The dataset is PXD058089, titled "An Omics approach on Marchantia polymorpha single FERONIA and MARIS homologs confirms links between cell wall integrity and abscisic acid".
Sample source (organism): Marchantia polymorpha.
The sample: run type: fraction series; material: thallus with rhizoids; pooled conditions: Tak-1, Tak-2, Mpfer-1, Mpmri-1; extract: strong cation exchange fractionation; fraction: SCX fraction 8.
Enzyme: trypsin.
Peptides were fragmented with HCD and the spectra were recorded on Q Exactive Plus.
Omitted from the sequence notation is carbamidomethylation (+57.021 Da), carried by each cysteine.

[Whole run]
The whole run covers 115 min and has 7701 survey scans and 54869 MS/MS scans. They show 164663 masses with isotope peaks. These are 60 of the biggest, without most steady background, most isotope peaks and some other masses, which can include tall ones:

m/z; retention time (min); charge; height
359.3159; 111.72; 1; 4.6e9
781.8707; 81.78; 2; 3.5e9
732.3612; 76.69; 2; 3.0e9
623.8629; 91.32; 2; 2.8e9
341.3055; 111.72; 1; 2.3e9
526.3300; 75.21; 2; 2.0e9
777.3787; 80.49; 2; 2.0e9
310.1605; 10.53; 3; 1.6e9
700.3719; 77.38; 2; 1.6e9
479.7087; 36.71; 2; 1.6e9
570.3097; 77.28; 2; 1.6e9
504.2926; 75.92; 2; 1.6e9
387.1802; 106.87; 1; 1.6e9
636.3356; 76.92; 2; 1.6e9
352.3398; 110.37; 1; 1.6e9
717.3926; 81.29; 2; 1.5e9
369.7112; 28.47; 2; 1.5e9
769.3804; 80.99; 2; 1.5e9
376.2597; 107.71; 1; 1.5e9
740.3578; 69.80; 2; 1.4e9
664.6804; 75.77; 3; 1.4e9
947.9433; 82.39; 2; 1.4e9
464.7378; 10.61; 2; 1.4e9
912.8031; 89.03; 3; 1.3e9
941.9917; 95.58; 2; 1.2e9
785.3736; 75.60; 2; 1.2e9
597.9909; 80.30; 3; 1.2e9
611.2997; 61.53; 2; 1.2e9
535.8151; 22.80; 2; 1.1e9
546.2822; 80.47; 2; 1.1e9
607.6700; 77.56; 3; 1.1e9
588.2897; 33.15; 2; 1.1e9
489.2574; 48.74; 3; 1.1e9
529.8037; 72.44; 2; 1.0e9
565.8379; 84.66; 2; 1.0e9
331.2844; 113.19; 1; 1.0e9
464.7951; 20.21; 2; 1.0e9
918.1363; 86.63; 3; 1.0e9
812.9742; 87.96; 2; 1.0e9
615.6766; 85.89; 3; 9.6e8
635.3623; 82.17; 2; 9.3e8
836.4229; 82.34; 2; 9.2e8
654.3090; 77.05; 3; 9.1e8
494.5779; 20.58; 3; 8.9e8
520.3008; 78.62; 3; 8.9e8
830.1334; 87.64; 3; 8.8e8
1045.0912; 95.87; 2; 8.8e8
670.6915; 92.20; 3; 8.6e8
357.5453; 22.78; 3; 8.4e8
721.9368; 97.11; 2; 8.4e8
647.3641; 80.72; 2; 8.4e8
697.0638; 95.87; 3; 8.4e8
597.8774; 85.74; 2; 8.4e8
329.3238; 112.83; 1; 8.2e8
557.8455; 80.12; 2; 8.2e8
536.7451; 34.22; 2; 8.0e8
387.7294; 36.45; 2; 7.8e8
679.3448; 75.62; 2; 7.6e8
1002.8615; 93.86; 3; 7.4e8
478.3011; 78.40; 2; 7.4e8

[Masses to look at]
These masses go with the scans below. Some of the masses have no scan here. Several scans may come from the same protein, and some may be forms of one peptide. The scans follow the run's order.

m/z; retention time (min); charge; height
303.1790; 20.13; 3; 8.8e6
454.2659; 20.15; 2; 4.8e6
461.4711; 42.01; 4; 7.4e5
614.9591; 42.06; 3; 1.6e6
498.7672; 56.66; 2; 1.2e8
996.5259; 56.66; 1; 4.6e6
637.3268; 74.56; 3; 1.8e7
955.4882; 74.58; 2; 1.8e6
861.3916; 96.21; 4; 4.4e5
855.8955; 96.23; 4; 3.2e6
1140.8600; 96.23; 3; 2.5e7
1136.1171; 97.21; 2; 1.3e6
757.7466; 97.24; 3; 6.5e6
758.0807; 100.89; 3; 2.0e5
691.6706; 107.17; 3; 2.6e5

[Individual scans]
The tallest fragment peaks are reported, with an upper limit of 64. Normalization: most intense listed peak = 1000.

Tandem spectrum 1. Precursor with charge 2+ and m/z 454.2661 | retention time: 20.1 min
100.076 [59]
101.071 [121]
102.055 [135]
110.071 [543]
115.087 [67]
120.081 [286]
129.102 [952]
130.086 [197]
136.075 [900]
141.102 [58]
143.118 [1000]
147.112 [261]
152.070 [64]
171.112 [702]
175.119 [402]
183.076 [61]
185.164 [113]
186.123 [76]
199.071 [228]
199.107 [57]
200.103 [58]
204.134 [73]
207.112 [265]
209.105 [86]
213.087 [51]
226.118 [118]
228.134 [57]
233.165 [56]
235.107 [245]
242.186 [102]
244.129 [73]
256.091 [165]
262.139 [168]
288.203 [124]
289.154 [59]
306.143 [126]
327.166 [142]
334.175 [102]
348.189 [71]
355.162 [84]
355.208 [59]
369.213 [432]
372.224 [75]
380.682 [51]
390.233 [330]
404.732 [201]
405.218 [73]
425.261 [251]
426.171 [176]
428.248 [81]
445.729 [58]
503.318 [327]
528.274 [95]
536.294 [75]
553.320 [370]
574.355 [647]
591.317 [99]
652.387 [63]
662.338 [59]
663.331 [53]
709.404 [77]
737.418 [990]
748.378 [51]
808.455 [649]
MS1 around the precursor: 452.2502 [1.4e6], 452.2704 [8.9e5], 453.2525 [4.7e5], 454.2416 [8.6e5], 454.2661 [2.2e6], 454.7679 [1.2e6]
Interpretation: VAYAIKDK
Match probability: 99%
From: phosphopyruvate hydratase (AXG93_1783s1050, A0A176VF03)
Peaks accounted for: 143.118 = a2, 737.418 = y6, 129.102 = y1-H2O, 136.075 = imm Y, 171.112 = b2, 808.455 = y7, 574.355 = y5, 369.213 = y6++, 390.233 = y3, 503.318 = y4, 207.112 = internal-AY-CO, 147.112 = y1, 235.107 = internal-AY, 404.732 = y7++, 130.086 = y1-NH3, 262.139 = y2, 306.143 = internal-AYA, 242.186 = internal-IK, 334.175 = b3, 428.248 = internal-AIKD, 372.224 = y3-H2O, 244.129 = y2-H2O, 348.189 = internal-YAI

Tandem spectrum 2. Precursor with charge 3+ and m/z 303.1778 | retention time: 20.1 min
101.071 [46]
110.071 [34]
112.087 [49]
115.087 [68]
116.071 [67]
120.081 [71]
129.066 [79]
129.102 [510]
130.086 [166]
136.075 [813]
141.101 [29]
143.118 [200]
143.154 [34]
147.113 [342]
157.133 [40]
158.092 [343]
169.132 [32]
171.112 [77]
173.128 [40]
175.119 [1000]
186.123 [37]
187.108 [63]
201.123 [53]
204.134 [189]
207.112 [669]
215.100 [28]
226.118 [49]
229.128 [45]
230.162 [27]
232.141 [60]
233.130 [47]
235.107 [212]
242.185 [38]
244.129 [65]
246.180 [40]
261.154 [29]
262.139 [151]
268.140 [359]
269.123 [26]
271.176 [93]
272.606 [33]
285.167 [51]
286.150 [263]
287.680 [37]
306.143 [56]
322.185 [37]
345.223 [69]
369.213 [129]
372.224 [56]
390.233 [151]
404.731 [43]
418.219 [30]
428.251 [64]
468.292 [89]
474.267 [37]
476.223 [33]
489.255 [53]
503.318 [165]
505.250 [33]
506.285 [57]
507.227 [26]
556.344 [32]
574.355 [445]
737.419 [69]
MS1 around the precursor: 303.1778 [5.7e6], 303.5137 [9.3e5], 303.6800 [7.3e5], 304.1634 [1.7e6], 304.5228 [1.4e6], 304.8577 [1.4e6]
The same neutral mass as scan 1, at another charge and at about the same time. Recurring here: scan 1's y1, y2, y3, y4, y5, y6, y6++ and y7++.
Interpretation: VAYAIKDK
Match probability: 90%
From: phosphopyruvate hydratase (AXG93_1783s1050, A0A176VF03)
Peaks accounted for: 136.075 = imm Y, 129.102 = y1-H2O, 574.355 = y5, 147.113 = y1, 143.118 = a2, 130.086 = y1-NH3, 503.318 = y4, 262.139 = y2, 390.233 = y3, 369.213 = y6++, 171.112 = b2, 737.419 = y6, 244.129 = y2-H2O, 428.251 = internal-AIKD, 187.108 = y3-NH3++, 306.143 = internal-AYA, 372.224 = y3-H2O, 404.731 = y7++, 287.680 = y5++, 556.344 = y5-H2O

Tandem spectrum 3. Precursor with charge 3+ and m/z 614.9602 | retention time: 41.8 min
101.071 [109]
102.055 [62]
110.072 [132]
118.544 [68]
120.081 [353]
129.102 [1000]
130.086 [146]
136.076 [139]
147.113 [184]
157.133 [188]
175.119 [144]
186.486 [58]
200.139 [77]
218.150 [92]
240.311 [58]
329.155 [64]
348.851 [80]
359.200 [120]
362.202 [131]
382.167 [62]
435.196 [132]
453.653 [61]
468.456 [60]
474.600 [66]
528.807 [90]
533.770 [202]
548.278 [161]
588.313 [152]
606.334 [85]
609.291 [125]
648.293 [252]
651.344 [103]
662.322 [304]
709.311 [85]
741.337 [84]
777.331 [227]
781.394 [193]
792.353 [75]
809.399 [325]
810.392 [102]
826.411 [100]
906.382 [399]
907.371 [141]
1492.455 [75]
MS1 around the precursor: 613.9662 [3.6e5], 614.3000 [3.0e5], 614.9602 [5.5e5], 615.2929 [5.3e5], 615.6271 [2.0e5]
Interpretation: RYDLNFKEEGNDGSAK
Match probability: 99%
From: phosphopyruvate hydratase (AXG93_1783s1050, A0A176VF03)
Peaks accounted for: 129.102 = y1-H2O, 906.382 = y9, 120.081 = imm F, 809.399 = b6, 662.322 = b5, 648.293 = y7, 777.331 = y8, 533.770 = b8++, 781.394 = a6, 147.113 = y1, 548.278 = b4, 130.086 = y1-NH3, 136.076 = imm Y, 435.196 = b3, 362.202 = y4, 609.291 = parent-NH3+++, 218.150 = y2, 741.337 = b12++, 200.139 = y2-H2O, 792.353 = b6-NH3, 102.055 = imm E

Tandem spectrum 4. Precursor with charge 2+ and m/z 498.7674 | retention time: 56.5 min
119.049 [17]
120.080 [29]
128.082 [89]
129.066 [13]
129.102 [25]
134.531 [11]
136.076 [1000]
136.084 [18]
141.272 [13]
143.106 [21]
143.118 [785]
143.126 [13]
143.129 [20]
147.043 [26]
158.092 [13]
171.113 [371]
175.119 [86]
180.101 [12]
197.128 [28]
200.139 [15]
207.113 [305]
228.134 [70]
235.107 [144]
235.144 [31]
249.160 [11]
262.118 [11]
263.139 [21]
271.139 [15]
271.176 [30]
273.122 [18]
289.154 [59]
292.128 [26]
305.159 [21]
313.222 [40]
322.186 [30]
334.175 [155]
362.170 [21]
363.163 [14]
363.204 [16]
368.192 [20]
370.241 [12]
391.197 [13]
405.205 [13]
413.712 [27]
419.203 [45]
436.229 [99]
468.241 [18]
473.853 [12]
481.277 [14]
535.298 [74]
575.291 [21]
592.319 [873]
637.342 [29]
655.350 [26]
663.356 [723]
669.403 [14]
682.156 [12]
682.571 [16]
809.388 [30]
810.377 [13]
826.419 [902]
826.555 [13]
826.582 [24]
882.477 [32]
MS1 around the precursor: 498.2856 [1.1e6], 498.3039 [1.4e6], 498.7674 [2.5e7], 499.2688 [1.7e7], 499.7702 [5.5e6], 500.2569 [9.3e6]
Interpretation: AVYAGVNFR
Match probability: 99%
From: phosphopyruvate hydratase (AXG93_1783s1050, A0A176VF03)
Peaks accounted for: 136.076 = imm Y, 826.419 = y7, 592.319 = y5, 143.118 = a2, 663.356 = y6, 171.113 = b2, 207.113 = internal-YA-CO, 334.175 = b3, 235.107 = internal-YA, 436.229 = y3, 175.119 = y1, 535.298 = y4, 228.134 = internal-AGV, 419.203 = y3-NH3, 235.144 = internal-VY-CO, 322.186 = y2, 809.388 = y7-NH3, 120.080 = imm F, 413.712 = y7++, 292.128 = internal-YAG, 305.159 = y2-NH3, 575.291 = y5-NH3, 263.139 = internal-VY, 271.139 = internal-GVN, 391.197 = internal-VYAG, 129.066 = internal-AG, 158.092 = y1-NH3, 262.118 = internal-NF

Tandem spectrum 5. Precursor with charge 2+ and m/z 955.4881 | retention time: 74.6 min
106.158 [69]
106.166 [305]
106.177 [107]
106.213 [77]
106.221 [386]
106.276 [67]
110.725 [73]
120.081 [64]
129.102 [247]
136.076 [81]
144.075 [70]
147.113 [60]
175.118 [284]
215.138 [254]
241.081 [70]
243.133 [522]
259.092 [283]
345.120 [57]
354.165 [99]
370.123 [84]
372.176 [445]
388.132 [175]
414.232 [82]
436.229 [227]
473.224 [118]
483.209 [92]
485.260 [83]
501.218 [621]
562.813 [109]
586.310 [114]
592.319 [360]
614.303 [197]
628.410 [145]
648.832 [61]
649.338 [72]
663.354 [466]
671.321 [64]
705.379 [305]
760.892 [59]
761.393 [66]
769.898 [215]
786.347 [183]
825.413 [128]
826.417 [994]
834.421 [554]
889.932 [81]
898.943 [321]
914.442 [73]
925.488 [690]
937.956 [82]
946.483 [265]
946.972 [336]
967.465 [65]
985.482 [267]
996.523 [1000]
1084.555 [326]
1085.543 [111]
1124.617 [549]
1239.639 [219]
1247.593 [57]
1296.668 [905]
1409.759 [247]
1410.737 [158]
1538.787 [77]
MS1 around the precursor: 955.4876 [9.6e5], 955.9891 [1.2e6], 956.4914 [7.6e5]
Relative to scan 4, the neutral mass is about 913.44 Da heavier. Shared peaks include that scan's y1, y3, y5, y6 and y7. Shifted by that mass: scan 4's b2 to 1084.555 (b10 here).
Interpretation: IEEELGDKAVYAGVNFR
Match probability: 99%
From: phosphopyruvate hydratase (AXG93_1783s1050, A0A176VF03)
Peaks accounted for: 996.523 = y9, 826.417 = y7, 1296.668 = y12, 925.488 = y8, 501.218 = b4, 834.421 = y15++, 1124.617 = y10, 243.133 = b2, 663.354 = y6, 372.176 = b3, 592.319 = y5, 946.972 = parent-NH3++, 1084.555 = b10, 898.943 = y16++, 705.379 = y13++, 175.118 = y1, 259.092 = internal-EE, 985.482 = b9, 946.483 = parent-H2O++, 215.138 = a2, 1409.759 = y13, 436.229 = y3, 1239.639 = y11, 769.898 = y14++, 614.303 = b5, 786.347 = b7, 388.132 = internal-EEE, 825.413 = y15-H2O++, 473.224 = a4, 586.310 = a5, 562.813 = y10++, 354.165 = b3-H2O, 483.209 = b4-H2O, 370.123 = internal-EEE-H2O, 414.232 = internal-LGDK, 136.076 = imm Y, 889.932 = y16-H2O++, 1538.787 = y14, 914.442 = b8, 649.338 = y12++ isotope, 241.081 = internal-EE-H2O, 761.393 = y14-NH3++, 967.465 = b9-H2O, 120.081 = imm F, 671.321 = b6, 648.832 = y12++, 760.892 = y14-H2O++

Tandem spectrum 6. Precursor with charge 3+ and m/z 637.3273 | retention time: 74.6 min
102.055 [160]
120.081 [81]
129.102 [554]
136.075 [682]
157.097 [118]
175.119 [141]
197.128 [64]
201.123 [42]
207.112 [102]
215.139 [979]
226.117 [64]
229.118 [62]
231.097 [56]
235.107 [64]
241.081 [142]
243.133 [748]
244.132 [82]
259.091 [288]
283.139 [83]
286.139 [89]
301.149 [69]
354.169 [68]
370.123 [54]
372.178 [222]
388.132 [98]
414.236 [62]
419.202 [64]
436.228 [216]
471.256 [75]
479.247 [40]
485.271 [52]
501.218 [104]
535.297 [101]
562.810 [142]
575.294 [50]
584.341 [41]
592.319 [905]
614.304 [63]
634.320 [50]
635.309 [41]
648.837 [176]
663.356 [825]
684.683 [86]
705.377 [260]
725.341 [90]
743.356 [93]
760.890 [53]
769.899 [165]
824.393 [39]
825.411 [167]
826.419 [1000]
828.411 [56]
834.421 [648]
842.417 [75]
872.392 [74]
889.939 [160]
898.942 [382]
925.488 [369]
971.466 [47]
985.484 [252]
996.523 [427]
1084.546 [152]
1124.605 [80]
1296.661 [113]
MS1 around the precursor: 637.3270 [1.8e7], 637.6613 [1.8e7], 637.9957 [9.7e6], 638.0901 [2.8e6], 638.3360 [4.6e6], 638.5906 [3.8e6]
The same neutral mass as scan 5, at another charge and at about the same time. Recurring here: scan 5's y9, y10++, y12, y12++, y13++, y14++, y15++ and y16++.
Interpretation: IEEELGDKAVYAGVNFR
Match probability: 99%
From: phosphopyruvate hydratase (AXG93_1783s1050, A0A176VF03)
Peaks accounted for: 826.419 = y7, 215.139 = a2, 592.319 = y5, 663.356 = y6, 243.133 = b2, 136.075 = imm Y, 834.421 = y15++, 129.102 = internal-GV-CO, 996.523 = y9, 898.942 = y16++, 925.488 = y8, 259.091 = internal-EE, 705.377 = y13++, 985.484 = b9, 372.178 = b3, 436.228 = y3, 648.837 = y12++, 825.411 = y15-H2O++, 769.899 = y14++, 102.055 = imm E, 889.939 = y16-H2O++, 1084.546 = b10, 241.081 = internal-EE-H2O, 562.810 = y10++, 175.119 = y1, 157.097 = internal-GV, 1296.661 = y12, 501.218 = b4, 207.112 = internal-YA-CO, 535.297 = y4, 388.132 = internal-EEE, 286.139 = internal-LGD, 120.081 = imm F, 301.149 = internal-GDK, 354.169 = b3-H2O, 419.202 = y3-NH3, 235.107 = internal-YA, 614.304 = b5, 414.236 = internal-LGDK, 231.097 = internal-EE-CO, 370.123 = internal-EEE-H2O, 760.890 = y14-H2O++, 575.294 = y5-NH3

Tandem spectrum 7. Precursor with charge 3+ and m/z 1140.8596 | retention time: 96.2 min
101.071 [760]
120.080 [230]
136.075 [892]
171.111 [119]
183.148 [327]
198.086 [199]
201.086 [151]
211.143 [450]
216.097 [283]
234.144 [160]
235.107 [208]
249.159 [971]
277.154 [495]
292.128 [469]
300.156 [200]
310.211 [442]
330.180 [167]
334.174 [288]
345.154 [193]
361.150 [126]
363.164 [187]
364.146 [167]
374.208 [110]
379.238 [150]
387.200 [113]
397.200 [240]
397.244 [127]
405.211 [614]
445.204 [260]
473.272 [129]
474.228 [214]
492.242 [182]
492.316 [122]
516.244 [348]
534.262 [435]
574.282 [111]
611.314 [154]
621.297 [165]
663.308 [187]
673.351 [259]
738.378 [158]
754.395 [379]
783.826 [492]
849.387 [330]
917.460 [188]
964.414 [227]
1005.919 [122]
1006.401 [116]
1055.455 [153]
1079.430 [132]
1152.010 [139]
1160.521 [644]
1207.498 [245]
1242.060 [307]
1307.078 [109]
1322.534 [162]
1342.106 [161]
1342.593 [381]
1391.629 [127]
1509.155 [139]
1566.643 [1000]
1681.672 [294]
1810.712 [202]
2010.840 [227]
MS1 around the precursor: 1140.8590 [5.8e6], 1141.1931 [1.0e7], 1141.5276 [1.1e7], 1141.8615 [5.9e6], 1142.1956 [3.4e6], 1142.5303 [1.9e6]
Interpretation: LYQSFVAEYPIVSIEDPFDQDDWEHYSK
Match probability: 99%
From: phosphopyruvate hydratase (AXG93_1783s1050, A0A176VF03)
Peaks accounted for: 1566.643 = y12, 249.159 = a2, 136.075 = imm Y, 101.071 = imm Q, 1160.521 = y19++, 405.211 = b3, 277.154 = b2, 783.826 = y12++, 292.128 = internal-YQ, 211.143 = internal-PI, 310.211 = internal-PIV, 534.262 = y4, 849.387 = y6, 183.148 = internal-PI-CO, 1242.060 = y20++, 1681.672 = y13, 334.174 = internal-SFV, 216.097 = internal-QS, 1207.498 = y9, 120.080 = imm F, 964.414 = y7, 2010.840 = y16, 474.228 = b4-H2O, 235.107 = internal-SF, 1810.712 = y14, 300.156 = internal-VAE, 198.086 = internal-QS-H2O, 345.154 = internal-QSF-H2O, 363.164 = internal-QSF, 663.308 = y5, 492.242 = b4, 364.146 = internal-AEY, 621.297 = b5-H2O, 1322.534 = y10, 1342.106 = y22++, 234.144 = y2, 738.378 = b6, 1055.455 = y17++, 201.086 = internal-AE, 1152.010 = y19-NH3++, 1079.430 = y8, 473.272 = internal-YPIV, 397.244 = internal-PIVS, 1391.629 = y23++, 1005.919 = y16++, 171.111 = internal-VA, 387.200 = b3-H2O, 374.208 = internal-YPI

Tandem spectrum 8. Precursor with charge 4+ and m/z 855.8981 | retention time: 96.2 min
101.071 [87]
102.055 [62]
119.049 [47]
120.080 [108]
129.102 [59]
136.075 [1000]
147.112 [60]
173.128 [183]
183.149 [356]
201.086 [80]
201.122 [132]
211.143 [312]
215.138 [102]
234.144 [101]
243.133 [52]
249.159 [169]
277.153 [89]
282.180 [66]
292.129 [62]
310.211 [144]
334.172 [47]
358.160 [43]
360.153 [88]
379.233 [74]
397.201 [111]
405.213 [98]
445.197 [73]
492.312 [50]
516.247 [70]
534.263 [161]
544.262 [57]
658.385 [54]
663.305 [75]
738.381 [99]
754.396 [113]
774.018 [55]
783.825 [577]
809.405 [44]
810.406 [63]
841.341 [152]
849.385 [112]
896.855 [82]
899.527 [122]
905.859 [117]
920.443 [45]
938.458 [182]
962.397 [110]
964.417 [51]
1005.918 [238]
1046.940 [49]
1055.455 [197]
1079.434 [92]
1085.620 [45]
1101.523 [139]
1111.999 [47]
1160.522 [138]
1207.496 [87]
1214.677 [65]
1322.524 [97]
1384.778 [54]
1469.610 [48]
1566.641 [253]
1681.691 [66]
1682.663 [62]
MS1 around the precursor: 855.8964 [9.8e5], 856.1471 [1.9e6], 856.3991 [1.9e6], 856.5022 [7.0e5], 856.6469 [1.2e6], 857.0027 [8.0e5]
Same neutral mass as scan 7, in a different charge state and at about the same time. Recurring here: that scan's y9, y10, y12, y12++, y13, y16++, y17++ and y19++.
Interpretation: LYQSFVAEYPIVSIEDPFDQDDWEHYSK
Match probability: 99%
From: phosphopyruvate hydratase (AXG93_1783s1050, A0A176VF03)
Peaks accounted for: 136.075 = imm Y, 783.825 = y12++, 183.149 = internal-PI-CO, 211.143 = internal-PI, 1566.641 = y12, 1005.918 = y16++, 1055.455 = y17++, 173.128 = internal-SI-CO, 938.458 = b8, 249.159 = a2, 534.263 = y4, 841.341 = y13++, 310.211 = internal-PIV, 1101.523 = b9, 1160.522 = y19++, 201.122 = internal-SI, 905.859 = y14++, 849.385 = y6, 397.201 = y3, 962.397 = y15++, 120.080 = imm F, 215.138 = internal-IE-CO, 234.144 = y2, 738.381 = b6, 405.213 = b3, 1322.524 = y10, 1079.434 = y8, 277.153 = b2, 360.153 = internal-DPF, 1207.496 = y9, 101.071 = imm Q, 896.855 = y14-H2O++, 201.086 = internal-AE, 663.305 = y5, 516.247 = y4-H2O, 1681.691 = y13, 102.055 = imm E, 292.129 = internal-YQ, 147.112 = y1, 129.102 = y1-H2O, 774.018 = y19+++, 243.133 = internal-IE, 964.417 = y7, 1046.940 = y17-NH3++, 1469.610 = y11, 1111.999 = y18++, 334.172 = internal-SFV, 920.443 = b8-H2O, 809.405 = b7, 358.160 = internal-IED

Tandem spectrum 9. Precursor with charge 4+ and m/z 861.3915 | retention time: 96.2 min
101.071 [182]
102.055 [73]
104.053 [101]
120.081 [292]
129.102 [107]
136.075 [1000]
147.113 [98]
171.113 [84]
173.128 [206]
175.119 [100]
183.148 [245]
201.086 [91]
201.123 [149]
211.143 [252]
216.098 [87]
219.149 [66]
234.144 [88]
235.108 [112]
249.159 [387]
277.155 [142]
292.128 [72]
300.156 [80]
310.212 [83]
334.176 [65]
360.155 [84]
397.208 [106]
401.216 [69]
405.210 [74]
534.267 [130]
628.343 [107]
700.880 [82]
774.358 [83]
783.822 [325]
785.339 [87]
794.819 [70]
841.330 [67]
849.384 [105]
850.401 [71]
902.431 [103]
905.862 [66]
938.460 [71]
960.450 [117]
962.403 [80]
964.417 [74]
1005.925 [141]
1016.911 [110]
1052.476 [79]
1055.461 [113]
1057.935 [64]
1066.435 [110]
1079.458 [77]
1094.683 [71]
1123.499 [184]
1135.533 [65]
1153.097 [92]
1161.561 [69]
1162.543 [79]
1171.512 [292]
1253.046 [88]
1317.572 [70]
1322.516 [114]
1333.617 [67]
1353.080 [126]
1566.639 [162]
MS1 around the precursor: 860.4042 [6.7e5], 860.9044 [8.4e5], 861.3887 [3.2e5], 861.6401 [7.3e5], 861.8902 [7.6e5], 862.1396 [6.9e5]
Compared with scan 8, this peptide measures about 21.97 Da heavier. Shared peaks include that scan's y10, y12, y12++, y13++, y14++, y15++, y16++ and y17++. Shifted by that mass: that scan's b8 to 960.450, b9 to 1123.499.
Interpretation: LYQSFVAEYPIVSIEDPFDQDDWEHYSK plus a sodium ion in place of a proton (+21.982 Da), site not determined
Match probability: 90%
From: phosphopyruvate hydratase (AXG93_1783s1050, A0A176VF03)
Peaks accounted for: 136.075 = imm Y, 249.159 = a2, 783.822 = y12++, 120.081 = imm F, 211.143 = internal-PI, 183.148 = internal-PI-CO, 173.128 = internal-SI-CO, 1123.499 = b9, 101.071 = imm Q, 1566.639 = y12, 201.123 = internal-SI, 277.155 = b2, 1005.925 = y16++, 534.267 = y4, 1353.080 = y22++, 960.450 = b8, 1322.516 = y10, 1055.461 = y17++, 235.108 = internal-SF, 129.102 = y1-H2O, 397.208 = y3, 849.384 = y6, 147.113 = y1, 234.144 = y2, 216.098 = internal-QS, 360.155 = internal-DPF, 171.113 = internal-VA, 310.212 = internal-PIV, 962.403 = y15++, 1079.458 = y8, 964.417 = y7, 405.210 = b3, 102.055 = imm E, 292.128 = internal-YQ, 1317.572 = y21++, 841.330 = y13++, 905.862 = y14++, 334.176 = internal-SFV

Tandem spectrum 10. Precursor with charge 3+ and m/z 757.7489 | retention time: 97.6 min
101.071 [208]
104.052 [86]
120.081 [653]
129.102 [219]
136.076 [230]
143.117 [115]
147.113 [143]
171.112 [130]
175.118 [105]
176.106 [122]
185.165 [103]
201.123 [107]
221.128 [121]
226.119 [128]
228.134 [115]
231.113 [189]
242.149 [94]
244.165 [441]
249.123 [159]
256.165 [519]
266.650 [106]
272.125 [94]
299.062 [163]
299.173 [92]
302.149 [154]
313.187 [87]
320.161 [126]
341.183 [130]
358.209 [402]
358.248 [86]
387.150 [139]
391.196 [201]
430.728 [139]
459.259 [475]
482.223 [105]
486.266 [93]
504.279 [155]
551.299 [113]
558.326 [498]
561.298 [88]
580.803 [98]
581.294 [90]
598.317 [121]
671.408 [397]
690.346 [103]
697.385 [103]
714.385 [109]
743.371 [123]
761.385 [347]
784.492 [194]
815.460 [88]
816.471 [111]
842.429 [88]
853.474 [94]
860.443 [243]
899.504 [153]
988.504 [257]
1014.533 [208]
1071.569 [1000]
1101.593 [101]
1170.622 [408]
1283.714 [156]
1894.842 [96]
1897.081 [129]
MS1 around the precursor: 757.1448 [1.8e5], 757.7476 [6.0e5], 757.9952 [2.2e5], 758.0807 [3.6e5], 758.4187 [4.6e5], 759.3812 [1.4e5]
Interpretation: FTAALGEAVQIVGDDLLVTNPK
Match probability: 99%
From: phosphopyruvate hydratase (AXG93_1783s1050, A0A176VF03)
Peaks accounted for: 1071.569 = y10, 120.081 = imm F, 256.165 = internal-AAL, 558.326 = y5, 459.259 = y4, 244.165 = y2, 1170.622 = y11, 358.209 = y3, 671.408 = y6, 761.385 = b8, 988.504 = b10, 860.443 = b9, 129.102 = y1-H2O, 101.071 = imm Q, 1014.533 = y9, 391.196 = b4, 784.492 = y7, 231.113 = b2-H2O, 249.123 = b2, 1283.714 = y12, 504.279 = b5, 302.149 = b3-H2O, 899.504 = y8, 147.113 = y1, 387.150 = internal-VGDD, 341.183 = y3-NH3, 171.112 = internal-LG, 320.161 = b3, 743.371 = b8-H2O, 221.128 = a2, 143.117 = internal-LG-CO, 228.134 = internal-VQ, 201.123 = internal-VT, 697.385 = y13-H2O++, 690.346 = b7, 1101.593 = b11, 272.125 = internal-VGD, 242.149 = internal-QI, 486.266 = b5-H2O, 299.173 = internal-AVQ, 842.429 = b9-H2O, 561.298 = b6, 313.187 = internal-AALG

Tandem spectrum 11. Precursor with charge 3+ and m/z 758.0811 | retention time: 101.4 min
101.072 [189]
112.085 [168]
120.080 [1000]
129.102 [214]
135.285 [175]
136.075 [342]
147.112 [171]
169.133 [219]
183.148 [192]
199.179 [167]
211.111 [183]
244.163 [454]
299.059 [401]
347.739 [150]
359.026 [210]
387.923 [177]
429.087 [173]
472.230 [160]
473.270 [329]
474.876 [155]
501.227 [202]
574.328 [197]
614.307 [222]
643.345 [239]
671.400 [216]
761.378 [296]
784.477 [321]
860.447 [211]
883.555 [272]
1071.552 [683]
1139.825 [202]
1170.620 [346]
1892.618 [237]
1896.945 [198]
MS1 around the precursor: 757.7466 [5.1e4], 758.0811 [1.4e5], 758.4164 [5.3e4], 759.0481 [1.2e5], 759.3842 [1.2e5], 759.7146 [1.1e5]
Interpretation: FTAALGEAVQIVGDDLLVTNPK picked at isotope +1
Match probability: 90%
From: phosphopyruvate hydratase (AXG93_1783s1050, A0A176VF03)
Peaks accounted for: 120.080 = imm F, 1071.552 = y10, 244.163 = y2, 1170.620 = y11, 784.477 = y7, 761.378 = b8, 671.400 = y6, 129.102 = y1-H2O, 860.447 = b9, 1896.945 = b19-NH3, 147.112 = y1

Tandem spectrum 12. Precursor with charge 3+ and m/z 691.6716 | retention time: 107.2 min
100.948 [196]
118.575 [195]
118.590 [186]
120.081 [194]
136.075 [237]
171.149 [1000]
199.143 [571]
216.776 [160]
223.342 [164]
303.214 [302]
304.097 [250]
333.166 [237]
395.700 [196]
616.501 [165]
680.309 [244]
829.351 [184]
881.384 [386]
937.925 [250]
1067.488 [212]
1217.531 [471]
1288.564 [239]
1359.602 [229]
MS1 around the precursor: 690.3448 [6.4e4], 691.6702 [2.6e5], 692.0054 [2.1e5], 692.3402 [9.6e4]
Interpretation: VVIGMDVAASEFYSADDKR
Match probability: 90%
From: phosphopyruvate hydratase (AXG93_1783s1050, A0A176VF03)
Peaks accounted for: 171.149 = a2, 199.143 = b2, 1217.531 = y10, 881.384 = y16++, 303.214 = y2, 937.925 = y17++, 680.309 = y12++, 1288.564 = y11, 136.075 = imm Y, 1359.602 = y12, 120.081 = imm F

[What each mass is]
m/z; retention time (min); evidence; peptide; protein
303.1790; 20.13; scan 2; VAYAIKDK; phosphopyruvate hydratase (A0A176VF03)
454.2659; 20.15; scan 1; VAYAIKDK; phosphopyruvate hydratase (A0A176VF03)
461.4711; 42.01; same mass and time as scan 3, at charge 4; RYDLNFKEEGNDGSAK; phosphopyruvate hydratase (A0A176VF03)
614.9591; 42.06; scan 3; RYDLNFKEEGNDGSAK; phosphopyruvate hydratase (A0A176VF03)
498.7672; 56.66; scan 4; AVYAGVNFR; phosphopyruvate hydratase (A0A176VF03)
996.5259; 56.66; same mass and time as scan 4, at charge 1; AVYAGVNFR; phosphopyruvate hydratase (A0A176VF03)
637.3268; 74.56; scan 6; IEEELGDKAVYAGVNFR; phosphopyruvate hydratase (A0A176VF03)
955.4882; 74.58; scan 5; IEEELGDKAVYAGVNFR; phosphopyruvate hydratase (A0A176VF03)
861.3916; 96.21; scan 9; LYQSFVAEYPIVSIEDPFDQDDWEHYSK with a sodium ion in place of a proton (+21.982 Da); the site is not settled; phosphopyruvate hydratase (A0A176VF03)
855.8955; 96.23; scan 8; LYQSFVAEYPIVSIEDPFDQDDWEHYSK; phosphopyruvate hydratase (A0A176VF03)
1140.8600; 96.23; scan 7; LYQSFVAEYPIVSIEDPFDQDDWEHYSK; phosphopyruvate hydratase (A0A176VF03)
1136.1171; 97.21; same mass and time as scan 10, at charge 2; FTAALGEAVQIVGDDLLVTNPK; phosphopyruvate hydratase (A0A176VF03)
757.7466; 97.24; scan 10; FTAALGEAVQIVGDDLLVTNPK; phosphopyruvate hydratase (A0A176VF03)
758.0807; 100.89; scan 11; FTAALGEAVQIVGDDLLVTNPK picked at isotope +1; phosphopyruvate hydratase (A0A176VF03)
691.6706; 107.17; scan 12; VVIGMDVAASEFYSADDKR; phosphopyruvate hydratase (A0A176VF03)

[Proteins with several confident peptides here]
- Scans 1, 2, 3, 4, 5, 6, 7, 8, 9, 10, 11 and 12: 7 peptides of phosphopyruvate hydratase (AXG93_1783s1050, A0A176VF03). These scans cover residues 424-457, 466-515, 517-524 and 602-618 of its 624 residues.